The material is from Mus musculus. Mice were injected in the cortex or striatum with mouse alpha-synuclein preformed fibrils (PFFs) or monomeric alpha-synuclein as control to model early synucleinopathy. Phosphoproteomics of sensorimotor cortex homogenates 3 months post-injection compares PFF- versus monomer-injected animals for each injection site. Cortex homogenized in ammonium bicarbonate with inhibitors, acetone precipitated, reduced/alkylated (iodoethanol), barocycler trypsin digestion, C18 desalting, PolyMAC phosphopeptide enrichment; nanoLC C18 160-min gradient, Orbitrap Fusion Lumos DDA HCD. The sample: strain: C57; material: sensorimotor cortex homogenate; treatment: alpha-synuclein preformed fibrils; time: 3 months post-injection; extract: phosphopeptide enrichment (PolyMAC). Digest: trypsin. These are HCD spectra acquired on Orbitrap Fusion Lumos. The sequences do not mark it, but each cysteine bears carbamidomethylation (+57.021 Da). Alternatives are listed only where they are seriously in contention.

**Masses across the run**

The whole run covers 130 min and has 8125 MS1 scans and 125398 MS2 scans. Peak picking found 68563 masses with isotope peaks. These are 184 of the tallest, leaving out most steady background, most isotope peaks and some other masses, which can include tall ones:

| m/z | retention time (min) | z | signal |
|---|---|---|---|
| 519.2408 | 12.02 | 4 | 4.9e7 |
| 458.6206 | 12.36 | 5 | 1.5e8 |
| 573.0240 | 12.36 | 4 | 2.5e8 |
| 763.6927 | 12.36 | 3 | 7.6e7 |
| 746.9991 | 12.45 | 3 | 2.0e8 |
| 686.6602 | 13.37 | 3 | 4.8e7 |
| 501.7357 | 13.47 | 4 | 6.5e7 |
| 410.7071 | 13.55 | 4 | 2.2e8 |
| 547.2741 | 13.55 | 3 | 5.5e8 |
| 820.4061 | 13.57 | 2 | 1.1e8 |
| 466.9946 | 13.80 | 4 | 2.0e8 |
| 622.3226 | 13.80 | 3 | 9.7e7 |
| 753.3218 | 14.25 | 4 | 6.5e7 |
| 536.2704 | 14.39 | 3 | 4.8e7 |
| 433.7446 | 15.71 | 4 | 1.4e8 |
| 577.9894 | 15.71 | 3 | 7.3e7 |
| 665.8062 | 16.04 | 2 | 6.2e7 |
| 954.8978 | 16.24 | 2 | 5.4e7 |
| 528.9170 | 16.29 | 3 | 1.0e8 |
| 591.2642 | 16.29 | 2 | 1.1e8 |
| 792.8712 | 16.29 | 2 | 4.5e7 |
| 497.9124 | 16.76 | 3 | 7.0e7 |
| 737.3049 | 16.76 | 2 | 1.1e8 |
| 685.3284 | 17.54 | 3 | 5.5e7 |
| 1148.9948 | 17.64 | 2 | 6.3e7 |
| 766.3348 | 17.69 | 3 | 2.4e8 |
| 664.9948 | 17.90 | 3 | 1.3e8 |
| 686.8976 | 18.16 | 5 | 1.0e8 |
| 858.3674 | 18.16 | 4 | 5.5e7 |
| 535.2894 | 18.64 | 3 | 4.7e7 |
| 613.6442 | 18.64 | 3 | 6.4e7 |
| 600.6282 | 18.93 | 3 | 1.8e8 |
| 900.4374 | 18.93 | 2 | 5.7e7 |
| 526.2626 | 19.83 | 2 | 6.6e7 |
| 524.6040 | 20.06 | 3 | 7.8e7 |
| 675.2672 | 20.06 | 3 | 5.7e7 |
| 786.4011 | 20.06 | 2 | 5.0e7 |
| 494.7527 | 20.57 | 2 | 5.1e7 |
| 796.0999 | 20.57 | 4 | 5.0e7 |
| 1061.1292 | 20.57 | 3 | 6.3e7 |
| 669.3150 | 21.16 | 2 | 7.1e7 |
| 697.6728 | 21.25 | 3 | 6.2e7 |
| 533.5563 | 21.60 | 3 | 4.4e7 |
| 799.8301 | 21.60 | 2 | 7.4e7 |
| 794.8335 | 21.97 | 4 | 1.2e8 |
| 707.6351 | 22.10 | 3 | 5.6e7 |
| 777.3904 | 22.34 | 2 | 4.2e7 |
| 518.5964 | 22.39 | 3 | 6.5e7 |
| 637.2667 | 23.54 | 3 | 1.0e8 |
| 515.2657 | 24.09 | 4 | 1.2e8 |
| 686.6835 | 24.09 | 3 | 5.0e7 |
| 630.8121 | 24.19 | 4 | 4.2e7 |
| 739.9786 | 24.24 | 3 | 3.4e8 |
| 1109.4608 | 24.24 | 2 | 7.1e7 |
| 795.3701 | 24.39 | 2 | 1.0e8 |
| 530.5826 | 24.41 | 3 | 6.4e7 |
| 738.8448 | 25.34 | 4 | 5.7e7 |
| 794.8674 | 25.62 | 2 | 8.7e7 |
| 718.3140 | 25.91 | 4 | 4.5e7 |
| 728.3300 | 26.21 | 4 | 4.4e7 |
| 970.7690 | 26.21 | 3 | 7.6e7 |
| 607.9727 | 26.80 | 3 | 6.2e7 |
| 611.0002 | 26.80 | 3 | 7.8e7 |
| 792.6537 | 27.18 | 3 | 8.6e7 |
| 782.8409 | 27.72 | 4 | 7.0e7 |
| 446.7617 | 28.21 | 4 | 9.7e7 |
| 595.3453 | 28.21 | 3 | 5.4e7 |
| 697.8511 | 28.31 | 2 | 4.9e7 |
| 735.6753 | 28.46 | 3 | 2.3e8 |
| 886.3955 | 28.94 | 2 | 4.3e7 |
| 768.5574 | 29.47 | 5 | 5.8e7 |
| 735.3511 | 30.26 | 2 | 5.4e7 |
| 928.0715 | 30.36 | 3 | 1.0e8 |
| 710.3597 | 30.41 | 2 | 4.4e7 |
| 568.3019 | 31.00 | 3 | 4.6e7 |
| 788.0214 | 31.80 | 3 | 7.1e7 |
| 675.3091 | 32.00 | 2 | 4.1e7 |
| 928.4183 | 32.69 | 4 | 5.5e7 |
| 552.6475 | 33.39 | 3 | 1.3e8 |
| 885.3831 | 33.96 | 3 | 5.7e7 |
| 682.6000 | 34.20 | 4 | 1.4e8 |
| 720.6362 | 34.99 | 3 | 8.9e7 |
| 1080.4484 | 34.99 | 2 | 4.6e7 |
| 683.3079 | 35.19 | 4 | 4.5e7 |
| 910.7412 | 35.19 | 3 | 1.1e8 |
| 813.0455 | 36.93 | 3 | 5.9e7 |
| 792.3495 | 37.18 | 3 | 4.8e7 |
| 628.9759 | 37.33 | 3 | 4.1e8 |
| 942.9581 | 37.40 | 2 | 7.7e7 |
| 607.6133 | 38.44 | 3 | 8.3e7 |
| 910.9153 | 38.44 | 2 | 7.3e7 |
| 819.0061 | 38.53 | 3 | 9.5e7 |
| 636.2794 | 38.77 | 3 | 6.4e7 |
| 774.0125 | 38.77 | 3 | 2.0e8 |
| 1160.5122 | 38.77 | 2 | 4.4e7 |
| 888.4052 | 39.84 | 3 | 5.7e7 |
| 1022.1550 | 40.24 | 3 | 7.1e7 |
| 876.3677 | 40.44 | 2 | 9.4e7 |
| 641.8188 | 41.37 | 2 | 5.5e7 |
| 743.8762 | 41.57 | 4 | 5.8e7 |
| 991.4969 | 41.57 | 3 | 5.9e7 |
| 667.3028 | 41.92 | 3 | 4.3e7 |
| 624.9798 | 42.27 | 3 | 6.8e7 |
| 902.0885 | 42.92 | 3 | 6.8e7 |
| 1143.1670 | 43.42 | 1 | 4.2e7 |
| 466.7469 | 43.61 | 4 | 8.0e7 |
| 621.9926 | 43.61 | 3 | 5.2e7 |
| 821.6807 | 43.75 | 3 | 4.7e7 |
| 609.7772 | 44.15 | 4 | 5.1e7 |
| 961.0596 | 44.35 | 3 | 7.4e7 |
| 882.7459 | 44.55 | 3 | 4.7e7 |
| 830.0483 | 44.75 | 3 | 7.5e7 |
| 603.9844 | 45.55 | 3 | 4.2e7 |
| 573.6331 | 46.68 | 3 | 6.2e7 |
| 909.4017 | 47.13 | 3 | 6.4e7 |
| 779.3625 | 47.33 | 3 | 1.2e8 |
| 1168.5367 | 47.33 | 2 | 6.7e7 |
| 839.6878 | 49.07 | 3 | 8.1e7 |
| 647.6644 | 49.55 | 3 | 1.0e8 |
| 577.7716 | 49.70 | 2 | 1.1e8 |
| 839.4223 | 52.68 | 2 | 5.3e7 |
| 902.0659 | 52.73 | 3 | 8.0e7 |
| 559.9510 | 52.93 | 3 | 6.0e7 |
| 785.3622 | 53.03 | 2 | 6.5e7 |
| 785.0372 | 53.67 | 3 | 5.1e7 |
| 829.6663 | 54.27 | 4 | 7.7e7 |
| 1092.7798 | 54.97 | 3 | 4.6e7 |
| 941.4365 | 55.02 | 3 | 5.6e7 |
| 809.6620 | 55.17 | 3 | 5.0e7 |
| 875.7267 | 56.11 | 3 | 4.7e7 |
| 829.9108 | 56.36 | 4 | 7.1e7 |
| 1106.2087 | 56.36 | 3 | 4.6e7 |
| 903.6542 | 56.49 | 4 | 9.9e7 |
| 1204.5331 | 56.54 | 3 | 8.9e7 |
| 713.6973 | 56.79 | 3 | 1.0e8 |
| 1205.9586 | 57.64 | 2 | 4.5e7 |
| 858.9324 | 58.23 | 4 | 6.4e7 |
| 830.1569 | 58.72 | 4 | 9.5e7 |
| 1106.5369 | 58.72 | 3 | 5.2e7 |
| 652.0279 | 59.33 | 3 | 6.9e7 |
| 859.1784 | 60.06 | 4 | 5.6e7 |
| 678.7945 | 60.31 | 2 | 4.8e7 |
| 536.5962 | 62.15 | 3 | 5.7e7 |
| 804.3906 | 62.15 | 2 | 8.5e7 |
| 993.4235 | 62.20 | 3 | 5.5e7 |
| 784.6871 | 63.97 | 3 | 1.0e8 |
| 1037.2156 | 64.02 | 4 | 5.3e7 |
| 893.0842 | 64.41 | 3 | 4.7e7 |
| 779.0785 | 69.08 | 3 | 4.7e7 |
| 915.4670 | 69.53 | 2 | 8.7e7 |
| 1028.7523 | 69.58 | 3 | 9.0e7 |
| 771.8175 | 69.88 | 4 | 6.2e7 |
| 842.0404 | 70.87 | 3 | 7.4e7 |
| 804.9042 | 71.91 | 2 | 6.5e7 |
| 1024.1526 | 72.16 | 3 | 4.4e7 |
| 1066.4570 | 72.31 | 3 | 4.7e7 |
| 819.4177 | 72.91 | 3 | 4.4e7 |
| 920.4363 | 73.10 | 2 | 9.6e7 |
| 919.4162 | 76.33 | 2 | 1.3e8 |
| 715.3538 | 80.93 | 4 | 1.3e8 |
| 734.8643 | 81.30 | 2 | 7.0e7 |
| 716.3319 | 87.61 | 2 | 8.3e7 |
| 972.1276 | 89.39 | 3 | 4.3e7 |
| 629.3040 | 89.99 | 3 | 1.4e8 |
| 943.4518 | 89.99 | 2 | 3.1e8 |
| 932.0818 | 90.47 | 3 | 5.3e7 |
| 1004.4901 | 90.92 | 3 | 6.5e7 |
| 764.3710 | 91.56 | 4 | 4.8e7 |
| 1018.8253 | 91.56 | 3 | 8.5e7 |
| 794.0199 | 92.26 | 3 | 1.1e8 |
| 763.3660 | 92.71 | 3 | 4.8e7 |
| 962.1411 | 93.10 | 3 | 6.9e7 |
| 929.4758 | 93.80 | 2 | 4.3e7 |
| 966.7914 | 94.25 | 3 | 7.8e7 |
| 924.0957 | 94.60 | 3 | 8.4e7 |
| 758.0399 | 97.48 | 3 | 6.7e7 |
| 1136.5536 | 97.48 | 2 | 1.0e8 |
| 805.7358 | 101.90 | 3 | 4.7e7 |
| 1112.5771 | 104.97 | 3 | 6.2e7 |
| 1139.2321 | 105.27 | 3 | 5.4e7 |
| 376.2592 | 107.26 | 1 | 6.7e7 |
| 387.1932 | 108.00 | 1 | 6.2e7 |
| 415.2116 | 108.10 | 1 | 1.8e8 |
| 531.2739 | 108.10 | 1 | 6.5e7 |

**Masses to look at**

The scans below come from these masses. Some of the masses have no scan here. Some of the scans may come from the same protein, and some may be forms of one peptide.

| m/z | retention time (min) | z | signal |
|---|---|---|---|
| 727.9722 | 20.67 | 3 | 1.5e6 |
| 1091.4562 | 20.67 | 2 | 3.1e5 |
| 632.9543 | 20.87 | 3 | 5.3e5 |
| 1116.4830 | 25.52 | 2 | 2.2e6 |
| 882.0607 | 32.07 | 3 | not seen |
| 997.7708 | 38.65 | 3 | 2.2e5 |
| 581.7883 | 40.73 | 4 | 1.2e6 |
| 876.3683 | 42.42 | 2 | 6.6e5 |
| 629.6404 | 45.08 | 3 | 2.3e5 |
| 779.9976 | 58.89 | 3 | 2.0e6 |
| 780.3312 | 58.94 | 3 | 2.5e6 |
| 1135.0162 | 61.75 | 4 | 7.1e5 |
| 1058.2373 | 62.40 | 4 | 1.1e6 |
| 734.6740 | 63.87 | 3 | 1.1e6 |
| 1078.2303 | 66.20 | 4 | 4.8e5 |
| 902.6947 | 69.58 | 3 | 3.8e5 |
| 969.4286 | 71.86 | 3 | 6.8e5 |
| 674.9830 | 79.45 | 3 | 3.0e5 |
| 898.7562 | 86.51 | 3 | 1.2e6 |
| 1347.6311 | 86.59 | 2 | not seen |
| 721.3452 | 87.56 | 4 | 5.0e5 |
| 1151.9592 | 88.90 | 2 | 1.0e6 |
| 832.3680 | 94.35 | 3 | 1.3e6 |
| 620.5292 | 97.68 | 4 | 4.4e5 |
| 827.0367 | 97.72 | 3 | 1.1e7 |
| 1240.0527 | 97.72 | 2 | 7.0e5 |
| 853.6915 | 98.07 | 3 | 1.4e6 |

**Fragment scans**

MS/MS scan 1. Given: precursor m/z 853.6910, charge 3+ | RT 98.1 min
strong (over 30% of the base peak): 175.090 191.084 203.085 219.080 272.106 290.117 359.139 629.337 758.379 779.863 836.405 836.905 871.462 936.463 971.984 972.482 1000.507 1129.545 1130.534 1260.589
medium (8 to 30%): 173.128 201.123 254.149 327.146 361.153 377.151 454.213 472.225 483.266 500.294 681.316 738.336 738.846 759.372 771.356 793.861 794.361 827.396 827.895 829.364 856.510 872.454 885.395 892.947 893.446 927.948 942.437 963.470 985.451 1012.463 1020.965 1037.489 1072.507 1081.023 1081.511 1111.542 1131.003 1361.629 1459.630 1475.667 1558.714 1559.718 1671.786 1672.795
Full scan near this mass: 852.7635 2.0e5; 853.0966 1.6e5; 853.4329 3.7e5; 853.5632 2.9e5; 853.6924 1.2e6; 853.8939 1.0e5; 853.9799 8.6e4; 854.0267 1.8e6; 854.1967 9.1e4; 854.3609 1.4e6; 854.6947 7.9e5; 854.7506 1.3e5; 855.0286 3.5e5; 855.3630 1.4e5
Interpreted peaks: y11 at 1459.63; b2 at 203.09; b3 at 290.12; y4-H3PO4 at 500.29; y5-H3PO4 at 629.34; y6-H3PO4 at 758.38; y7-H3PO4 at 871.46; y8-H3PO4 at 1000.51; y9-H3PO4 at 1129.55; y10-H3PO4 at 1260.59; y11-H3PO4 at 1361.63; y11-H3PO4++ at 681.32; y12-H3PO4 at 1475.67; y12-H3PO4++ at 738.34; y14-H3PO4++ at 885.40; y16-H3PO4++ at 985.45; y17-H3PO4++ at 1020.97; b3-H2O at 272.11; a2 at 175.09; internal SI-CO at 173.13; internal MS-CO at 191.08; internal SI at 201.12; internal MS at 219.08; internal SMAS at 377.15
Proposed sequence: AMSMASILT[+79.9663]NTMEELEES[+79.9663]RQK
Probability correct: 0.75
Close rivals: AMSMAS[+79.9663]ILTNTMEELEES[+79.9663]RQK, 0.20
Source protein: Sodium channel protein type 2 subunit alpha (Scn2a, B1AWN6)

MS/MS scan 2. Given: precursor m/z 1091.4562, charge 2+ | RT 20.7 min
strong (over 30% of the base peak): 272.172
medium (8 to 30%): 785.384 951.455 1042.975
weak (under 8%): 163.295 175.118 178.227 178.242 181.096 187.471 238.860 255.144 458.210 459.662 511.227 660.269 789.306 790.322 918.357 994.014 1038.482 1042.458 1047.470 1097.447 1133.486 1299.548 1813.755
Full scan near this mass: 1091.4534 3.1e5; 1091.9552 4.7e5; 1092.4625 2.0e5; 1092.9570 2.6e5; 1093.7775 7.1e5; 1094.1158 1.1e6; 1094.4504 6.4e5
Interpreted peaks: y1 at 175.12; y2 at 272.17; y7 at 785.38; b4 at 458.21; b6 at 660.27; b7 at 789.31; b8 at 918.36; b10 at 1133.49; y2-NH3 at 255.14; y9-H3PO4 at 951.46; y10-H3PO4 at 1038.48; b12-H3PO4 at 1299.55
Proposed sequence: MPTQSDEEKSPS[+79.9663]PTAEDPR
Probability correct: 0.98
Source protein: Metastasis-associated protein MTA3 (Mta3, Q924K8)

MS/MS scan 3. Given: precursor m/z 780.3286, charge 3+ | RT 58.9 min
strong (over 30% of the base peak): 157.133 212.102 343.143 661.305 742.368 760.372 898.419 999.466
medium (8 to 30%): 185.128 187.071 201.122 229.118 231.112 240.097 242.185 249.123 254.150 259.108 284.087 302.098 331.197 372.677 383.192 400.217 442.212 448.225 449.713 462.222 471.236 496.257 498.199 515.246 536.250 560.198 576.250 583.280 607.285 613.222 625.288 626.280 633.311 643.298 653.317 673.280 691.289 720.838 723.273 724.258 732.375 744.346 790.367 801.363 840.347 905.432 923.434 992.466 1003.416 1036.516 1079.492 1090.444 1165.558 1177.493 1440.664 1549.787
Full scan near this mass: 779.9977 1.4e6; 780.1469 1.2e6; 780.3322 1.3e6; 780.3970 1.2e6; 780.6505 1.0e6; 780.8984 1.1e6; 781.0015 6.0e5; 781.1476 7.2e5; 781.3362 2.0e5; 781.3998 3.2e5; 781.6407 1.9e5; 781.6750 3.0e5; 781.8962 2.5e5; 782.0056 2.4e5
Interpreted peaks: y3 at 331.20; y4 at 498.20; y5 at 613.22; y7 at 840.35; y8 at 1003.42; y9 at 1090.44; y10 at 1177.49; b6 at 691.29; b7 at 790.37; y4-H3PO4 at 400.22; y5-H3PO4 at 515.25; y6-H3PO4 at 643.30; y6-H2O at 723.27; y6-NH3 at 724.26; y7-H3PO4 at 742.37; y8-H3PO4 at 905.43; y9-H3PO4 at 992.47; y10-H3PO4 at 1079.49; y12-H3PO4++ at 661.31; b2-H2O at 259.11; b5-H2O at 560.20; b6-H2O at 673.28; a2 at 249.12; internal GED-H2O at 284.09; internal GED at 302.10
Proposed sequence: EFGEDLVEQNSSYVQDS[+79.9663]PSK as its M+1 isotope
Probability correct: 0.95
Source protein: mRNA cap guanine-N(7) methyltransferase (Rnmt, Q9D0L8)

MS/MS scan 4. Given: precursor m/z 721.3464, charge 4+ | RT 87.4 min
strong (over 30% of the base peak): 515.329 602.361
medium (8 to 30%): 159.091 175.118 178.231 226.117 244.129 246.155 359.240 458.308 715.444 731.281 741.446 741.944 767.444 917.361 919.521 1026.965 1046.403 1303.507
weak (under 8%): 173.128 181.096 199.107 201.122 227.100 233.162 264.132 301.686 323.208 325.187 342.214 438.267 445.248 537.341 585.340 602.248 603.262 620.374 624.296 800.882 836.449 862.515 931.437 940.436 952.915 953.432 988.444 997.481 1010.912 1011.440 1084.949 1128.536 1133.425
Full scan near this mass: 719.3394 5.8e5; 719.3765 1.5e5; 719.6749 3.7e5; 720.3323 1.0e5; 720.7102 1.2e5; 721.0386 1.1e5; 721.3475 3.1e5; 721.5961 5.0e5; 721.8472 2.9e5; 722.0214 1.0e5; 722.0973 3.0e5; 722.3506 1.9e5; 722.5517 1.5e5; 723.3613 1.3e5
Interpreted peaks: y1 at 175.12; y2 at 246.16; y3 at 359.24; y4 at 458.31; y5 at 515.33; y6 at 602.36; y6++ at 301.69; y7 at 715.44; y8 at 862.52; y14++ at 741.45; b2 at 244.13; b6 at 731.28; b7 at 917.36; b8 at 1046.40; b9 at 1133.43; y3-NH3 at 342.21; y6-NH3 at 585.34; b2-H2O at 226.12; b2-NH3 at 227.10; b11-H3PO4 at 1303.51; internal TV-CO at 173.13; internal PT-H2O at 181.10; internal PT at 199.11; internal TV at 201.12; internal PPK at 323.21; internal PPKPTV at 620.37; W immonium at 159.09; y14++ M+1 at 741.94
Proposed sequence: DKDDQEWESTS[+79.9663]PPKPTVFISGVIAR
Probability correct: 0.80
Close rivals: DKDDQEWEST[+79.9663]SPPKPTVFISGVIAR, 0.10; DKDDQEWES[+79.9663]TSPPKPTVFISGVIAR, 0.05
Source protein: Death-associated protein 1 (Dap, Q91XC8)

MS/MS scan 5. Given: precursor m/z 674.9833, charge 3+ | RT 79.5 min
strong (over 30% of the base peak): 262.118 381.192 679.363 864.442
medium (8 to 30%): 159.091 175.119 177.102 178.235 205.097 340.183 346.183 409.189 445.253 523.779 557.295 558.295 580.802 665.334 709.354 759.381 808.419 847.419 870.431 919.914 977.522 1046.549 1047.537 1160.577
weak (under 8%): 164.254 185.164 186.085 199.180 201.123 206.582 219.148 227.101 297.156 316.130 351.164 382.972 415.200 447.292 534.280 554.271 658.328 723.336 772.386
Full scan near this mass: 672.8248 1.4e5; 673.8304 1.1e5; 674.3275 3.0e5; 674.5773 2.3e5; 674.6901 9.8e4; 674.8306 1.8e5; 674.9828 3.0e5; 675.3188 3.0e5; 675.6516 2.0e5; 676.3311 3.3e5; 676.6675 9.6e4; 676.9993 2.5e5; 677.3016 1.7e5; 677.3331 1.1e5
Interpreted peaks: y1 at 175.12; y3 at 346.18; y4 at 445.25; y6 at 679.36; y6++ at 340.18; y8 at 864.44; y9 at 977.52; b2 at 205.10; b3 at 262.12; b4 at 409.19; y8-NH3 at 847.42; y10-H3PO4 at 1046.55; y10-H3PO4++ at 523.78; y11-H3PO4++ at 580.80; y13-H3PO4++ at 709.35; a2 at 177.10; a4 at 381.19; internal GQ at 186.09; W immonium at 159.09
Proposed sequence: FGGFVAWNS[+79.9663]LGQPHVNGR
Probability correct: 0.99
Source protein: Protein phosphatase Mn(2+)-dependent 1K (Ppm1k, Q8BXN7)

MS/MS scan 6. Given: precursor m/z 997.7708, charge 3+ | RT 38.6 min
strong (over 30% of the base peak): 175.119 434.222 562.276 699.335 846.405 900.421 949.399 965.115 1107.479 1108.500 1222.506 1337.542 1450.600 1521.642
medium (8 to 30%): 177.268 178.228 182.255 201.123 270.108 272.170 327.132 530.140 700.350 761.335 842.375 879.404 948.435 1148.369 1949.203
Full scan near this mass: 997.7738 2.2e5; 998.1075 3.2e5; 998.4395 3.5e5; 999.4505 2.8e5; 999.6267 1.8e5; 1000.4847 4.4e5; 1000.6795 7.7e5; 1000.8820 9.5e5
Interpreted peaks: y1 at 175.12; y3 at 434.22; y4 at 562.28; y5 at 699.34; y6 at 846.41; y8 at 1107.48; y9 at 1222.51; y10 at 1337.54; y11 at 1450.60; y12 at 1521.64; y12++ at 761.34; b4-H3PO4 at 327.13; precursor-H3PO4+++ at 965.12; internal SI at 201.12
Proposed sequence: GT[+79.9663]ADETSKSGKQSIAIDDCTFHQCVR
Probability correct: 0.40
Close rivals: GTADETSKS[+79.9663]GKQSIAIDDCTFHQCVR, 0.20; GTADETS[+79.9663]KSGKQSIAIDDCTFHQCVR, 0.15; GTADET[+79.9663]SKSGKQSIAIDDCTFHQCVR, 0.05; something else, 0.20
Source protein: AP-2 complex subunit mu (Ap2m1, P84091)

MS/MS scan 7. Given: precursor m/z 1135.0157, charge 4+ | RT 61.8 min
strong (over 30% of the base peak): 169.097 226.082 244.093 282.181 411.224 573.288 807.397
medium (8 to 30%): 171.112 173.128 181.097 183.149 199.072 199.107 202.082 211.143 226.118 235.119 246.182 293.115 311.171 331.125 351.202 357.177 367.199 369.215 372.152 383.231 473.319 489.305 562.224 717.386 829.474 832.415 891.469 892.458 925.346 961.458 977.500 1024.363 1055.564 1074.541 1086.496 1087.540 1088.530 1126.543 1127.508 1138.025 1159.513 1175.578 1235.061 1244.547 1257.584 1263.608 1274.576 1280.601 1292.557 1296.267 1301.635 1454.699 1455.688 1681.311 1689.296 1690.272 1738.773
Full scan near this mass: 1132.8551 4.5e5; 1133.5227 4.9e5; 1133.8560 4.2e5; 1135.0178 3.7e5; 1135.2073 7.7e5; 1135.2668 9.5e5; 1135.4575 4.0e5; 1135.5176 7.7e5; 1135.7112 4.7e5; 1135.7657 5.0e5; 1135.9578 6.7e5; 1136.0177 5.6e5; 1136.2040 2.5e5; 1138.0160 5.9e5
Interpreted peaks: -
Proposed sequence: unassigned

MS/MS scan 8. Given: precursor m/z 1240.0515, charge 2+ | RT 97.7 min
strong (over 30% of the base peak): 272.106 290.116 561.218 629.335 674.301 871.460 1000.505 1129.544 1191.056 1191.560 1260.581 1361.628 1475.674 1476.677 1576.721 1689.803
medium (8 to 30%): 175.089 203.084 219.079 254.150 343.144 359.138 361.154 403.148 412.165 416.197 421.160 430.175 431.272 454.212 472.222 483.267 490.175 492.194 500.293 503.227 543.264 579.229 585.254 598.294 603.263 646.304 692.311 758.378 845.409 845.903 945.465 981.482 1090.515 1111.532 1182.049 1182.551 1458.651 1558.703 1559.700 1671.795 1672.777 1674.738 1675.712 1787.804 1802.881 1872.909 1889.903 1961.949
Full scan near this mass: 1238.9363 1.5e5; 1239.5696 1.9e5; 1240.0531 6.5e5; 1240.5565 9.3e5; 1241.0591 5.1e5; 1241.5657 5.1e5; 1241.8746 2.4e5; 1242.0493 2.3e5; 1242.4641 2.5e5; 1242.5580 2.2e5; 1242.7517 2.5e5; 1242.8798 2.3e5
Interpreted peaks: y3 at 431.27; y14 at 1787.80; b2 at 203.08; b3 at 290.12; b4 at 421.16; b5 at 492.19; b6 at 579.23; b7 at 692.31; y4-H3PO4 at 500.29; y5-H3PO4 at 629.34; y6-H3PO4 at 758.38; y7-H3PO4 at 871.46; y8-H3PO4 at 1000.51; y9-H3PO4 at 1129.54; y10-H3PO4 at 1260.58; y11-H3PO4 at 1361.63; y12-H3PO4 at 1475.67; y13-H3PO4 at 1576.72; y14-H3PO4 at 1689.80; y14-H3PO4++ at 845.41; y15-H3PO4 at 1802.88; y16-H3PO4 at 1889.90; y16-H3PO4++ at 945.47; b3-H2O at 272.11; b4-H2O at 403.15; b6-H2O at 561.22; b7-H2O at 674.30; a2 at 175.09; precursor-H3PO4++ at 1191.06; internal MS at 219.08; precursor-H3PO4++ M+1 at 1191.56; y12-H3PO4 M+1 at 1476.68
Proposed sequence: AMSMASILTNTMEELEES[+79.9663]RQK
Probability correct: 0.99
Source protein: Sodium channel protein type 2 subunit alpha (Scn2a, B1AWN6)

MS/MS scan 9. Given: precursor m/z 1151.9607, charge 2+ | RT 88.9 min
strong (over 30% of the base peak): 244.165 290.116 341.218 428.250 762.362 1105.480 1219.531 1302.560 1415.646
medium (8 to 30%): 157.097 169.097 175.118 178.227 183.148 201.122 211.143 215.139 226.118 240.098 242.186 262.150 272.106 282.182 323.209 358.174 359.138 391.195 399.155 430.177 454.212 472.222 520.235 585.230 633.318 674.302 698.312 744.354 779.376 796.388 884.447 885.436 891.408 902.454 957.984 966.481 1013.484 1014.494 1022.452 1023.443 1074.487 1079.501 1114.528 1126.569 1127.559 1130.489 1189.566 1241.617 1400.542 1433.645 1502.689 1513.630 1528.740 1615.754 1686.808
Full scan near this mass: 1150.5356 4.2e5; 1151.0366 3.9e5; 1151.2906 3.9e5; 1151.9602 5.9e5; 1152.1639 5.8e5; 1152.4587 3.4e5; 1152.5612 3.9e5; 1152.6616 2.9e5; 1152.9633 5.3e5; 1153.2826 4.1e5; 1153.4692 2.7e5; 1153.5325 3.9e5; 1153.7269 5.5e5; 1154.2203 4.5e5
Interpreted peaks: y1 at 175.12; y2 at 262.15; y3 at 391.20; y4 at 520.24; y5 at 633.32; y6 at 762.36; y7 at 891.41; y8 at 1022.45; b3 at 290.12; y6-H2O at 744.35; y9-H3PO4 at 1105.48; y10-H3PO4 at 1219.53; y11-H3PO4 at 1400.54; y12-H3PO4 at 1513.63; b3-H2O at 272.11; b7-H2O at 674.30
Proposed sequence: AMSMASILT[+79.9663]NT[+79.9663]MEELEESR
Probability correct: 0.80
Close rivals: AMSMAS[+79.9663]ILTNT[+79.9663]MEELEESR, 0.15
Source protein: Sodium channel protein type 2 subunit alpha (Scn2a, B1AWN6)

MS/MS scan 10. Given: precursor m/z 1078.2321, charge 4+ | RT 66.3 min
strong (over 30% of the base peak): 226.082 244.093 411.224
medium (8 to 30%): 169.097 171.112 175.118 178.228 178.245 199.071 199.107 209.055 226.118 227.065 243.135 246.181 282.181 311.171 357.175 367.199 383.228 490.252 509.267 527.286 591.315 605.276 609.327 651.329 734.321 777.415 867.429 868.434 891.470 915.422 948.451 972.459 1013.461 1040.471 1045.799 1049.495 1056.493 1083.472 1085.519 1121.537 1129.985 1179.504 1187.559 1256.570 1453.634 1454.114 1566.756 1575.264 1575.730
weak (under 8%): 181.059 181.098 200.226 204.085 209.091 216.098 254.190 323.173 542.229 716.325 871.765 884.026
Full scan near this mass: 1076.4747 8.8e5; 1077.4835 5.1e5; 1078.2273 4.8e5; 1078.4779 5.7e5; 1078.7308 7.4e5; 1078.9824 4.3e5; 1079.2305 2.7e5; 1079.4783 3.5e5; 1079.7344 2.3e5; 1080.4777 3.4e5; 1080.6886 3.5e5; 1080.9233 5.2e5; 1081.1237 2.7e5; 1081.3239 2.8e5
Interpreted peaks: y2 at 246.18; y4 at 490.25; y5 at 605.28; y6 at 734.32; y8 at 948.45; y9 at 1049.50; y18++ at 1013.46; b2 at 244.09; b3 at 357.18; b2-H2O at 226.08; b2-NH3 at 227.07; a2 at 216.10; internal PAL at 282.18; internal PALE at 411.22
Proposed sequence: ENIPT[+79.9663]PALEPQTT[+79.9663]VIHNPDGNKESTESSNTTIEDEDVK
Probability correct: 0.10
Close rivals: ENIPT[+79.9663]PALEPQT[+79.9663]TVIHNPDGNKESTESSNTTIEDEDVK, 0.10; ENIPT[+79.9663]PALEPQTTVIHNPDGNKESTES[+79.9663]SNTTIEDEDVK, 0.10; ENIPT[+79.9663]PALEPQTTVIHNPDGNKESTESS[+79.9663]NTTIEDEDVK, 0.05; something else, 0.65
Source protein: Isoform 4 of Calcium/calmodulin-dependent protein kinase type II subunit delta (Camk2d, Q6PHZ2-5), if the peptide is right

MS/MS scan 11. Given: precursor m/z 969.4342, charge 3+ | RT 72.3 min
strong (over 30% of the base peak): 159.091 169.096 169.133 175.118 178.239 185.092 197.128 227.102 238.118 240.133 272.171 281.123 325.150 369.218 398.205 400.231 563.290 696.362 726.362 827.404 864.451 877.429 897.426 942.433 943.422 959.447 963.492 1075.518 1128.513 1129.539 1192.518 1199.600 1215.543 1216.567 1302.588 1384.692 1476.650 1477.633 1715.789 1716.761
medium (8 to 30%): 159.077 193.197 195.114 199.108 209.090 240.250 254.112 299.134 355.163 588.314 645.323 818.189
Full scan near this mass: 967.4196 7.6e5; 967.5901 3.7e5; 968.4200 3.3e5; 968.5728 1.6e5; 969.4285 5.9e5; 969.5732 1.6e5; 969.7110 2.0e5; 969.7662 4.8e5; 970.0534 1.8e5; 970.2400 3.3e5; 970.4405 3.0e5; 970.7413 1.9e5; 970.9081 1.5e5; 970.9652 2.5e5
Interpreted peaks: y1 at 175.12; y2 at 272.17; y3 at 400.23; y4 at 563.29; y5 at 726.36; y6 at 827.40; y7 at 942.43; y8 at 1128.51; y9 at 1215.54; y10 at 1302.59; y12 at 1476.65; y15 at 1715.79; y17++ at 943.42; y5-NH3++ at 355.16; b4-H2O at 299.13; b5-H2O at 398.21; internal AS at 159.08; internal PA at 169.10; internal VP-CO at 169.13; internal VP at 197.13; internal PT at 199.11; internal PE-H2O at 209.09; internal PE at 227.10; internal PAA at 240.13; W immonium at 159.09
Proposed sequence: AASSVPET[+79.9663]PTAVPAASSSSWDTYYQPR
Probability correct: 0.40
Close rivals: AASS[+79.9663]VPETPTAVPAASSSSWDTYYQPR, 0.30; AAS[+79.9663]SVPETPTAVPAASSSSWDTYYQPR, 0.20; AASSVPETPT[+79.9663]AVPAASSSSWDTYYQPR, 0.10
Source protein: Phosphatidylserine lipase ABHD16A (Abhd16a, Q9Z1Q2)

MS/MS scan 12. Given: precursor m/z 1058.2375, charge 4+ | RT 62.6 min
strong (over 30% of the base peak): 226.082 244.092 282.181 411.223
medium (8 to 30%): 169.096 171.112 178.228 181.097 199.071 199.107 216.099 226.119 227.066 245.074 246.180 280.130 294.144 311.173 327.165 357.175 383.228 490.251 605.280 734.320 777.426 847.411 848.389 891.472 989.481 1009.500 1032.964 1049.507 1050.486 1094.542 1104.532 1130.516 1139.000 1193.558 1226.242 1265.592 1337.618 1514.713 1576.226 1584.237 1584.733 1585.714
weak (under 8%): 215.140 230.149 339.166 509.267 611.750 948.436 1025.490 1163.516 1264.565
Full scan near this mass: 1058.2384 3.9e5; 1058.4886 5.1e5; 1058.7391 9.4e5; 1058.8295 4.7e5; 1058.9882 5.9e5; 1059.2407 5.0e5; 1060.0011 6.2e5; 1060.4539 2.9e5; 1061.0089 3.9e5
Interpreted peaks: y2 at 246.18; y4 at 490.25; y5 at 605.28; y6 at 734.32; y7 at 847.41; y8 at 948.44; y9 at 1049.51; y12 at 1337.62; y32+++ at 1193.56; b2 at 244.09; b3 at 357.18; y19-H3PO4++ at 1032.96; y21-H3PO4++ at 1139.00; y23-H3PO4++ at 1264.57; y29-H3PO4++ at 1584.24; b2-H2O at 226.08; b2-NH3 at 227.07; b3-H2O at 339.17; a2 at 216.10; internal PA at 169.10; internal PT-CO at 171.11; internal PT-H2O at 181.10; internal PT at 199.11; internal TI at 215.14; internal PQ at 226.12; internal PAL at 282.18; internal PQT at 327.17; internal TPAL at 383.23; internal PALE at 411.22; y29-H3PO4++ M+1 at 1584.73
Proposed sequence: ENIPTPALEPQTTVIHNPDGNKES[+79.9663]TESSNTTIEDEDVK
Probability correct: 0.55
Close rivals: ENIPTPALEPQTTVIHNPDGNKEST[+79.9663]ESSNTTIEDEDVK, 0.15; ENIPTPALEPQTTVIHNPDGNKESTES[+79.9663]SNTTIEDEDVK, 0.10; ENIPTPALEPQTTVIHNPDGNKESTESS[+79.9663]NTTIEDEDVK, 0.05; something else, 0.15
Source protein: Isoform 4 of Calcium/calmodulin-dependent protein kinase type II subunit delta (Camk2d, Q6PHZ2-5)

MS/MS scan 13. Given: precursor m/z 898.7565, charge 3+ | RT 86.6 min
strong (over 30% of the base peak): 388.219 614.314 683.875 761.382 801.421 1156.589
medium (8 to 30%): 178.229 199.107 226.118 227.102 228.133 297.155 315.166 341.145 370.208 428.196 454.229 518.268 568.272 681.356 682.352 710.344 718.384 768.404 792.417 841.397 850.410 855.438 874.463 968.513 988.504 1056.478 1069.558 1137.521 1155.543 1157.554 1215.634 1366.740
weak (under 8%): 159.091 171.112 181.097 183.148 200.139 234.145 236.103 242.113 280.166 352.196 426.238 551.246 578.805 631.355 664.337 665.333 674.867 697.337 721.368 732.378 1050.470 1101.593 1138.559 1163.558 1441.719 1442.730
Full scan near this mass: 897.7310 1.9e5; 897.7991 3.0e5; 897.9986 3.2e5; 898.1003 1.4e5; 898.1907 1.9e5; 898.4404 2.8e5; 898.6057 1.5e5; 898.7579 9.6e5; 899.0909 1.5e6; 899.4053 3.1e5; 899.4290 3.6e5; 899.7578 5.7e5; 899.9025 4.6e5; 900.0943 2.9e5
Interpreted peaks: y2 at 234.15; y4 at 388.22; y6 at 614.31; y7 at 761.38; y8 at 874.46; y9 at 988.50; y10 at 1101.59; y11 at 1215.63; y13 at 1441.72; y13++ at 721.37; b2 at 171.11; b3 at 228.13; b4 at 315.17; y4-H2O at 370.21; y12-NH3++ at 664.34; b4-H2O at 297.16; b5-H2O at 428.20; b8-H2O at 697.34; b13-H3PO4 at 1056.48; b14-H3PO4 at 1155.54; a3 at 200.14; internal PT-H2O at 181.10; internal PT at 199.11; internal PE at 227.10; internal PGS at 242.11; internal PEN at 341.15; internal PENL at 454.23; internal PENLN at 568.27; internal PENLNL at 681.36; y13 M+1 at 1442.73
Proposed sequence: AVGSMPTAGSAGS[+79.9663]VPENLNLFPEPGSK
Probability correct: 0.45
Close rivals: AVGSMPTAGS[+79.9663]AGSVPENLNLFPEPGSK, 0.30; AVGSMPT[+79.9663]AGSAGSVPENLNLFPEPGSK, 0.25
Source protein: Stromal membrane-associated protein 2 (Smap2, Q7TN29)

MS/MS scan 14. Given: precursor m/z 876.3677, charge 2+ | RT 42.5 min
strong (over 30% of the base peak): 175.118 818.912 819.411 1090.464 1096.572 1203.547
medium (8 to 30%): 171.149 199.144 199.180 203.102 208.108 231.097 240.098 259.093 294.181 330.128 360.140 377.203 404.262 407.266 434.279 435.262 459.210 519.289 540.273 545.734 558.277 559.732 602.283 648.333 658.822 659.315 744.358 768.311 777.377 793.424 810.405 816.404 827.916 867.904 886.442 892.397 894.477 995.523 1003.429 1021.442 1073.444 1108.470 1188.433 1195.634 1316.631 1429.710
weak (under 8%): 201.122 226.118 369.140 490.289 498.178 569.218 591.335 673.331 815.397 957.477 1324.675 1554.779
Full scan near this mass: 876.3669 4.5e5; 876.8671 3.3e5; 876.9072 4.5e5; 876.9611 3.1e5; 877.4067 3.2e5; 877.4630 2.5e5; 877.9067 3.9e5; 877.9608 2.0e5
Interpreted peaks: y1 at 175.12; b2 at 240.10; b3 at 369.14; b4 at 498.18; b5 at 569.22; b7 at 768.31; y6-H3PO4 at 602.28; y7-H3PO4 at 673.33; y8-H3PO4 at 744.36; y9-H3PO4 at 815.40; y10-H3PO4 at 886.44; y11-H3PO4 at 957.48
Proposed sequence: [-17.0265]-QQEEAQAAAAAASAES[+79.9663]R
Probability correct: 0.60
Close rivals: [-17.0265]-QQEEAQAAAAAAS[+79.9663]AESR, 0.30
Source protein: Sodium channel protein type 2 subunit alpha (Scn2a, B1AWN6)
Probably co-isolated: VVTEEVTTTTTTITEK (2+, m/z 876.96): b2 at 199.14; y3 at 377.20; y4 at 490.29; b5 at 558.28; y5 at 591.34; y7 at 793.42; y8 at 894.48; y9 at 995.52; y10 at 1096.57; y11 at 1195.63; y12 at 1324.68

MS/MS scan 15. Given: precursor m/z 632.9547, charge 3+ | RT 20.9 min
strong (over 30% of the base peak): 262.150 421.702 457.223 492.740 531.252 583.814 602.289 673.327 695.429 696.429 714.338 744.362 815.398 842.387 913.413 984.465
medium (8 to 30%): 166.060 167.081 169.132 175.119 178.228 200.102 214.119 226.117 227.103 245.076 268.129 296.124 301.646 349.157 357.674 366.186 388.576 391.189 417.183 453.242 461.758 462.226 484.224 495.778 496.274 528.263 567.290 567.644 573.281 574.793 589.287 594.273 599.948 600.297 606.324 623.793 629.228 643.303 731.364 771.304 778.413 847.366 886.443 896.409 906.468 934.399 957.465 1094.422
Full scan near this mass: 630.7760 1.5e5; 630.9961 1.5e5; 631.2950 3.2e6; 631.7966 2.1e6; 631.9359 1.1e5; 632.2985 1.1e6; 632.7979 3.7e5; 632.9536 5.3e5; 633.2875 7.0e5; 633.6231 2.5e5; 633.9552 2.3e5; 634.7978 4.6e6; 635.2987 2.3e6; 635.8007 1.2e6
Interpreted peaks: y1 at 175.12; y2 at 262.15; y3 at 391.19; y4 at 462.23; y5 at 629.23; y7 at 771.30; b5 at 643.30; b6 at 714.34; b6++ at 357.67; b7 at 842.39; b7++ at 421.70; b8++ at 457.22; b9 at 984.47; b9++ at 492.74; b10++ at 528.26; y5-H3PO4 at 531.25; y6-H3PO4 at 602.29; y6-H3PO4++ at 301.65; y7-H3PO4 at 673.33; y8-H3PO4 at 744.36; y9-H3PO4 at 815.40; y10-H3PO4 at 886.44; y11-H3PO4 at 957.47; b6-NH3++ at 349.16; b8-NH3 at 896.41; b9-NH3++ at 484.22; precursor-H3PO4+++ at 600.30; internal AQ at 200.10; internal AAA at 214.12
Proposed sequence: KQQEEAQAAAAAAS[+79.9663]AESR
Probability correct: 0.99
Source protein: Sodium channel protein type 2 subunit alpha (Scn2a, B1AWN6)

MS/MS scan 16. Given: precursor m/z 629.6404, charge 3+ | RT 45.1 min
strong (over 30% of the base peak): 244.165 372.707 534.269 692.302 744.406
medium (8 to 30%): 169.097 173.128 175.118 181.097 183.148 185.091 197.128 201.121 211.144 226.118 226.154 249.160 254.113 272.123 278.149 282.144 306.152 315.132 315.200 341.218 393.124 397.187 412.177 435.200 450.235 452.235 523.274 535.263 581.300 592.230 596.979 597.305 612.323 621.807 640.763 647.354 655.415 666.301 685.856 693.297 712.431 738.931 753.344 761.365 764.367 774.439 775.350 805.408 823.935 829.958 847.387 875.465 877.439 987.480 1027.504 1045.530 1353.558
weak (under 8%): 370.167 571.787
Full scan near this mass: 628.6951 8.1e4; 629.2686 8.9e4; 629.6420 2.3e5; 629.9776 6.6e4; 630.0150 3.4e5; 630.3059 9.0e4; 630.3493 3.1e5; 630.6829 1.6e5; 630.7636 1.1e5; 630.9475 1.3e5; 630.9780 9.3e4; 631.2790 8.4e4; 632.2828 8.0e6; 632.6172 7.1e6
Interpreted peaks: y1 at 175.12; y3 at 435.20; y4 at 534.27; y5 at 647.35; y6 at 744.41; y6++ at 372.71; y11-H3PO4++ at 621.81; y12-H3PO4++ at 685.86; y14-H3PO4++ at 823.94; b10-H3PO4 at 1045.53; b10-H3PO4++ at 523.27; a3 at 278.15; precursor-H3PO4+++ at 596.98
Proposed sequence: AAYLKDGS[+79.9663]KEPIVEMR
Probability correct: 0.98
Source protein: Neural cell adhesion molecule 2 (Ncam2, O35136)

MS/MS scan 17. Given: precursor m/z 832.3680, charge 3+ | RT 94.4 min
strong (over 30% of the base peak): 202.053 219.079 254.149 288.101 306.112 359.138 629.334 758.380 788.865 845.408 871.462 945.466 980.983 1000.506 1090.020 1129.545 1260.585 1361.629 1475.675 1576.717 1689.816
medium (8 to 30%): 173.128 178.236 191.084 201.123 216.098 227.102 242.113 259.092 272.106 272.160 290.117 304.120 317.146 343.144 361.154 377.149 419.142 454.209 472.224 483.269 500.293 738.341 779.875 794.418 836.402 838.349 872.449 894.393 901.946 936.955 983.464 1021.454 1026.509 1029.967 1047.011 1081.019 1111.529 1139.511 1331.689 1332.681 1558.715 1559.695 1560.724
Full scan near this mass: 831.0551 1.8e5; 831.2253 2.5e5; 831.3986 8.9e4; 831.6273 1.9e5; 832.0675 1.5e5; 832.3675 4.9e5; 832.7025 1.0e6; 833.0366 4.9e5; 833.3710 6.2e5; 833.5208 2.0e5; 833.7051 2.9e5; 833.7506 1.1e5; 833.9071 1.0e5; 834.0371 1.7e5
Interpreted peaks: y14++ at 894.39; y17++ at 1029.97; b2 at 219.08; b3 at 306.11; y4-H3PO4 at 500.29; y5-H3PO4 at 629.33; y6-H3PO4 at 758.38; y6-H2O at 838.35; y7-H3PO4 at 871.46; y8-H3PO4 at 1000.51; y9-H3PO4 at 1129.55; y10-H3PO4 at 1260.59; y11-H3PO4 at 1361.63; y12-H3PO4 at 1475.68; y12-H3PO4++ at 738.34; y13-H3PO4 at 1576.72; y13-H3PO4++ at 788.87; y14-H3PO4 at 1689.82; y14-H3PO4++ at 845.41; y15-H3PO4++ at 901.95; y16-H3PO4++ at 945.47; y17-H3PO4++ at 980.98; y17-NH3++ at 1021.45; y19-H3PO4++ at 1090.02; b3-CH4SO at 242.11; b3-H2O at 288.10; b4-H2O at 419.14; a2 at 191.08; internal SI-CO at 173.13; internal SI at 201.12; internal TN at 216.10; internal ASI-H2O at 254.15; internal EE at 259.09; internal SMA-H2O at 272.11; internal ASI at 272.16; internal SMA at 290.12; internal TNT at 317.15; internal SMAS at 377.15
Proposed sequence: AM[+15.9949]SMASILTNTMEELEES[+79.9663]RQK
Probability correct: 0.99
Source protein: Sodium channel protein type 2 subunit alpha (Scn2a, B1AWN6)

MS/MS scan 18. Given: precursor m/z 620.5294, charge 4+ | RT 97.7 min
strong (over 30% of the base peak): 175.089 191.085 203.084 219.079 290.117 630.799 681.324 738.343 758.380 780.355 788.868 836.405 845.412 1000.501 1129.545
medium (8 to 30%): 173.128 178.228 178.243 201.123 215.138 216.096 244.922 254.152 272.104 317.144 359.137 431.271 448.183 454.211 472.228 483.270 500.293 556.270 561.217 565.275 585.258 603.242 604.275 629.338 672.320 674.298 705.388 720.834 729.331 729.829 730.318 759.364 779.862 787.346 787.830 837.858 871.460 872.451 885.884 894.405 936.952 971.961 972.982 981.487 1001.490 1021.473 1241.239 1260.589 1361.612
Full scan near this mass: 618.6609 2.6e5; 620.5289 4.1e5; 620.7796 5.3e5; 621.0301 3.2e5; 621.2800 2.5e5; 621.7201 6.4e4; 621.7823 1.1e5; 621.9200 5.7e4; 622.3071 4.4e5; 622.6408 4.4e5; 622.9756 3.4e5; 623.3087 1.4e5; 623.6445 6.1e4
The same neutral mass as scan 8, at another charge and at about the same time. Shared peaks include that scan's b2, b3 and y3.
Interpreted peaks: y3 at 431.27; y11++ at 730.32; y12++ at 787.35; y13++ at 837.86; y14++ at 894.41; b2 at 203.08; b3 at 290.12; y4-H3PO4 at 500.29; y5-H3PO4 at 629.34; y6-H3PO4 at 758.38; y7-H3PO4 at 871.46; y8-H3PO4 at 1000.50; y9-H3PO4 at 1129.55; y9-H3PO4++ at 565.28; y10-H3PO4 at 1260.59; y10-H3PO4++ at 630.80; y11-H3PO4 at 1361.61; y11-H3PO4++ at 681.32; y12-H3PO4++ at 738.34; y13-H3PO4++ at 788.87; y14-H3PO4++ at 845.41; y14-NH3++ at 885.88; y17-NH3++ at 1021.47; b3-H2O at 272.10; b6-H2O at 561.22; b7-H2O at 674.30; a2 at 175.09; internal SI-CO at 173.13; internal MS-CO at 191.09; internal SI at 201.12; internal LT at 215.14; internal MS at 219.08; internal TNT at 317.14
Proposed sequence: AMSMASILTNTMEELEES[+79.9663]RQK
Probability correct: 0.99
Source protein: Sodium channel protein type 2 subunit alpha (Scn2a, B1AWN6)

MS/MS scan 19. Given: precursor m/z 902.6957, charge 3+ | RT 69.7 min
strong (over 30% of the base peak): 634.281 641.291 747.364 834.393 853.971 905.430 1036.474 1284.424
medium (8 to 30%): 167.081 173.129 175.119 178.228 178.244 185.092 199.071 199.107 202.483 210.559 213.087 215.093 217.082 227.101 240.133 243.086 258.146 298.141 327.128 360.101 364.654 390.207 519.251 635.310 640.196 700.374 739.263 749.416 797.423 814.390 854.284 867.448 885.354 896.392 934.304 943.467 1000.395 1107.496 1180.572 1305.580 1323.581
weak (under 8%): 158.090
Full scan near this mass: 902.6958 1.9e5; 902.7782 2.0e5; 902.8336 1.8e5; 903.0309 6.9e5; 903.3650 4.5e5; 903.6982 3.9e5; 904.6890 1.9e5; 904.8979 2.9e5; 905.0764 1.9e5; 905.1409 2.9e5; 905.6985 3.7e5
Interpreted peaks: y1 at 175.12; y3 at 390.21; y4 at 519.25; y5 at 634.28; y6 at 747.36; y7 at 834.39; y8 at 905.43; y9 at 1036.47; y12 at 1323.58; b5 at 640.20; b6 at 739.26; b7 at 854.28; b11 at 1284.42; y1-NH3 at 158.09; y12-H2O at 1305.58; b2-NH3 at 199.07; b6-H3PO4 at 641.29; b8-H3PO4 at 885.35; internal DT at 217.08; internal DED at 360.10
Proposed sequence: TNS[+79.9663]EQVDEDADVDTAMASLDEQSR
Probability correct: 0.80
Close rivals: T[+79.9663]NSEQVDEDADVDTAMASLDEQSR, 0.20
Source protein: Ubiquitin carboxyl-terminal hydrolase 20 (Usp20, Q8C6M1)

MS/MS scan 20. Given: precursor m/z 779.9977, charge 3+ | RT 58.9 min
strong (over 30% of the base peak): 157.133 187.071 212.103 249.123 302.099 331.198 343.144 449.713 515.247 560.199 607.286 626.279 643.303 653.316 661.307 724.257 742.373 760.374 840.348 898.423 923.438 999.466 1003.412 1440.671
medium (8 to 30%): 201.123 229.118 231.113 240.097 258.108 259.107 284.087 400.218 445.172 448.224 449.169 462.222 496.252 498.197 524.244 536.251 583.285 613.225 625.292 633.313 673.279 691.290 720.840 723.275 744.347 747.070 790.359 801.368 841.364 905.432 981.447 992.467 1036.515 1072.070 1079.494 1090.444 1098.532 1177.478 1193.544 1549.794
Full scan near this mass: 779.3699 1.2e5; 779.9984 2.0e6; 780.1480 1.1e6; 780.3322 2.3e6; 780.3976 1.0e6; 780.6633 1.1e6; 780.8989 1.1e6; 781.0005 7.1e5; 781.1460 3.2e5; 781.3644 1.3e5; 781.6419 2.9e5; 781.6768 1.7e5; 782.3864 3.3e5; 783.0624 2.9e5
Interpreted peaks: y3 at 331.20; y4 at 498.20; y5 at 613.23; y7 at 840.35; y8 at 1003.41; y9 at 1090.44; y10 at 1177.48; b6 at 691.29; b7 at 790.36; y4-H3PO4 at 400.22; y5-H3PO4 at 515.25; y6-H3PO4 at 643.30; y6-H2O at 723.28; y6-NH3 at 724.26; y7-H3PO4 at 742.37; y8-H3PO4 at 905.43; y9-H3PO4 at 992.47; y10-H3PO4 at 1079.49; y11-H3PO4 at 1193.54; y12-H3PO4++ at 661.31; b2-H2O at 259.11; b4-H2O at 445.17; b5-H2O at 560.20; b6-H2O at 673.28; a2 at 249.12; internal GE at 187.07; internal DL-CO at 201.12; internal DL at 229.12; internal EQ-H2O at 240.10; internal EQ at 258.11; internal GED-H2O at 284.09; internal GED at 302.10; internal FGED at 449.17
Proposed sequence: EFGEDLVEQNSSYVQDS[+79.9663]PSK
Probability correct: 0.95
Source protein: mRNA cap guanine-N(7) methyltransferase (Rnmt, Q9D0L8)
Probably co-isolated: ALSDHHVYLEGTLLKPNMVTPGHACTQK (4+, m/z 780.15): b5 at 524.24; y4 at 536.25; y5 at 607.29; y6 at 744.35; b7 at 760.37; y7 at 801.37; y8 at 898.42; b8 at 923.44; y9 at 999.47; b9 at 1036.52; y10 at 1098.53; y13 at 1440.67; b14 at 1549.79

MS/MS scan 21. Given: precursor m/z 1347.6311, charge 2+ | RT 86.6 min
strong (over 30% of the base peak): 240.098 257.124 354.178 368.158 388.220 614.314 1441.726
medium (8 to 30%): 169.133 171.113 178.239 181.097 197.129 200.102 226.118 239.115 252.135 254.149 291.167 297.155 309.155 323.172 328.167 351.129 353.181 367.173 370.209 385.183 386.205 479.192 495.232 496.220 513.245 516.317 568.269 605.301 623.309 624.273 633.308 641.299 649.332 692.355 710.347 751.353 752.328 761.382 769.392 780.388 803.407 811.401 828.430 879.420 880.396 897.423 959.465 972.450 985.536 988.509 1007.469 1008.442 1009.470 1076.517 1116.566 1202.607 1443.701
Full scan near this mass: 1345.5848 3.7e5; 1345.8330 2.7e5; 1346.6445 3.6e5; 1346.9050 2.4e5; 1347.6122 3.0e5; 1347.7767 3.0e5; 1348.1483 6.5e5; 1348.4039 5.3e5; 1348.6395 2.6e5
Interpreted peaks: y3 at 291.17; y4 at 388.22; y6 at 614.31; y7 at 761.38; y9 at 988.51; y13 at 1441.73; b2 at 171.11; y4-H2O at 370.21; b4-H2O at 297.16; internal PENLN at 568.27
Proposed sequence: AVGSMPTAGSAGS[+79.9663]VPENLNLFPEPGSK
Probability correct: 0.40
Close rivals: AVGS[+79.9663]MPTAGSAGSVPENLNLFPEPGSK, 0.25; AVGSMPTAGS[+79.9663]AGSVPENLNLFPEPGSK, 0.20; AVGSMPT[+79.9663]AGSAGSVPENLNLFPEPGSK, 0.05
Source protein: Stromal membrane-associated protein 2 (Smap2, Q7TN29)

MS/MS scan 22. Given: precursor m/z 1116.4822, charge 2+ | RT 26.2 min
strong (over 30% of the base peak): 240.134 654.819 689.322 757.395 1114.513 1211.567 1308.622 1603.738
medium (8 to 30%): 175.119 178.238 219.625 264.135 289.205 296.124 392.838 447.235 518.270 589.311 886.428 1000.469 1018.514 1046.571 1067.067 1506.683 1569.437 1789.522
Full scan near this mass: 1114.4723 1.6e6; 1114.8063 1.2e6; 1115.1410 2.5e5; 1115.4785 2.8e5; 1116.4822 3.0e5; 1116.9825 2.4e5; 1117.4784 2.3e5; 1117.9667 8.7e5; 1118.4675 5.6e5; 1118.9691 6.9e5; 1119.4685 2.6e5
Interpreted peaks: y1 at 175.12; y4 at 447.24; y5 at 518.27; y6 at 589.31; y8 at 757.40; y9 at 886.43; y10 at 1000.47; y12 at 1114.51; y13 at 1211.57; y14 at 1308.62; y14++ at 654.82; y15-H3PO4++ at 689.32; y16-H3PO4 at 1506.68; y17-H3PO4 at 1603.74; b3-H2O at 240.13
Proposed sequence: ASVASDPES[+79.9663]PPGGNEPAAASGQR
Probability correct: 0.99
Source protein: mRNA cap guanine-N(7) methyltransferase (Rnmt, Q9D0L8)

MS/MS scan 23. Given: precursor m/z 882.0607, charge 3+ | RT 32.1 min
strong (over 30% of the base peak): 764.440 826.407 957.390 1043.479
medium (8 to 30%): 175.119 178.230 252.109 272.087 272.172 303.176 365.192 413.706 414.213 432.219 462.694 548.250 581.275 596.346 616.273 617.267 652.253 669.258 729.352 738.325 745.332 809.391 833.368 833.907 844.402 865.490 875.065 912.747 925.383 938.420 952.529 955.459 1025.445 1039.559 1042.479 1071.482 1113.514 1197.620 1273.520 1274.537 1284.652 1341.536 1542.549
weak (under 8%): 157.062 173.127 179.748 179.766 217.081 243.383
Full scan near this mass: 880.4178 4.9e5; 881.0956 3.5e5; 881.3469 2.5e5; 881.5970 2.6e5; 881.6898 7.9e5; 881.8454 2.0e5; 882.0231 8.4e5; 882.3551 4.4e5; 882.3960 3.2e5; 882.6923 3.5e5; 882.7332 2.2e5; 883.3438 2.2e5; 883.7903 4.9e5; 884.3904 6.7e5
Interpreted peaks: y1 at 175.12; y2 at 272.17; y5 at 596.35; y7 at 764.44; y8 at 865.49; y9 at 952.53; y10 at 1039.56; y12 at 1197.62; y13 at 1284.65; b2 at 252.11; b6 at 669.26; y20-H2O++ at 1043.48
Proposed sequence: NHDSSQPTT[+79.9663]PSQSSASSTPAPNLPR
Probability correct: 0.60
Close rivals: NHDSSQPTTPS[+79.9663]QSSASSTPAPNLPR, 0.15; NHDSSQPT[+79.9663]TPSQSSASSTPAPNLPR, 0.15
Source protein: Multivesicular body subunit 12B (Mvb12b, Q6KAU4)

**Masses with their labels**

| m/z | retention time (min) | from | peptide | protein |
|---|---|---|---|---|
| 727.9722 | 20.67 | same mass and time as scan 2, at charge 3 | MPTQSDEEKSPS[+79.9663]PTAEDPR | Mta3 |
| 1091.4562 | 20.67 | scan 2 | MPTQSDEEKSPS[+79.9663]PTAEDPR | Mta3 |
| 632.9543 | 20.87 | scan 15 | KQQEEAQAAAAAAS[+79.9663]AESR | Scn2a |
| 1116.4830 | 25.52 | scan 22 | ASVASDPES[+79.9663]PPGGNEPAAASGQR | Rnmt |
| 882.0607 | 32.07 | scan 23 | NHDSSQPTT[+79.9663]PSQSSASSTPAPNLPR (site uncertain) | Mvb12b |
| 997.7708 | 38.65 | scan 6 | GT[+79.9663]ADETSKSGKQSIAIDDCTFHQCVR (site uncertain) | Ap2m1 |
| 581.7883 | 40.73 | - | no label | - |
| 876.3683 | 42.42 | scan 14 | [-17.0265]-QQEEAQAAAAAASAES[+79.9663]R (site uncertain) | Scn2a |
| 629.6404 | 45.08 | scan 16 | AAYLKDGS[+79.9663]KEPIVEMR | Ncam2 |
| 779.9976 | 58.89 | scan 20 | EFGEDLVEQNSSYVQDS[+79.9663]PSK | Rnmt |
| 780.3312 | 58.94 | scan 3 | EFGEDLVEQNSSYVQDS[+79.9663]PSK as its M+1 isotope | Rnmt |
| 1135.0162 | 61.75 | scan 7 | no label | - |
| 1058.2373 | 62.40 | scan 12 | ENIPTPALEPQTTVIHNPDGNKES[+79.9663]TESSNTTIEDEDVK (site uncertain) | Camk2d |
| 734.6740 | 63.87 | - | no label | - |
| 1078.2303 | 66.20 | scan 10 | ENIPT[+79.9663]PALEPQTT[+79.9663]VIHNPDGNKESTESSNTTIEDEDVK (only a guess) | Camk2d, if the peptide is right |
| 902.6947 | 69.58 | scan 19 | TNS[+79.9663]EQVDEDADVDTAMASLDEQSR (site uncertain) | Usp20 |
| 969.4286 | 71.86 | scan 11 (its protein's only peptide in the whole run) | AASSVPET[+79.9663]PTAVPAASSSSWDTYYQPR (site uncertain) | Abhd16a (rests on one peptide) |
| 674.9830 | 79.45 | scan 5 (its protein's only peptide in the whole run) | FGGFVAWNS[+79.9663]LGQPHVNGR | Ppm1k (rests on one peptide) |
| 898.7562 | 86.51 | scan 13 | AVGSMPTAGSAGS[+79.9663]VPENLNLFPEPGSK (site uncertain) | Smap2 |
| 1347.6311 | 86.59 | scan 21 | AVGSMPTAGSAGS[+79.9663]VPENLNLFPEPGSK (site uncertain) | Smap2 |
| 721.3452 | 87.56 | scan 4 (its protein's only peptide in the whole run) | DKDDQEWESTS[+79.9663]PPKPTVFISGVIAR (site uncertain) | Dap (rests on one peptide) |
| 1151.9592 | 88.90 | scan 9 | AMSMASILT[+79.9663]NT[+79.9663]MEELEESR (site uncertain) | Scn2a |
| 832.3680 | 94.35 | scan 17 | AM[+15.9949]SMASILTNTMEELEES[+79.9663]RQK | Scn2a |
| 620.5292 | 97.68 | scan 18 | AMSMASILTNTMEELEES[+79.9663]RQK | Scn2a |
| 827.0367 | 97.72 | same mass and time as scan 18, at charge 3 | AMSMASILTNTMEELEES[+79.9663]RQK | Scn2a |
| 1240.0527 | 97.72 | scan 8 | AMSMASILTNTMEELEES[+79.9663]RQK | Scn2a |
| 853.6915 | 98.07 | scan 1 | AMSMASILT[+79.9663]NTMEELEES[+79.9663]RQK (site uncertain) | Scn2a |

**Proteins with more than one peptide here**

- Scans 1, 8, 9, 14, 15, 17 and 18: 4 peptides of Sodium channel protein type 2 subunit alpha (Scn2a, B1AWN6). These scans cover residues 455-472 and 705-725 of its 2006 residues.
- Scans 3, 20 and 22: 2 peptides of mRNA cap guanine-N(7) methyltransferase (Rnmt, Q9D0L8). These scans cover residues 7-29 and 48-67 of its 465 residues.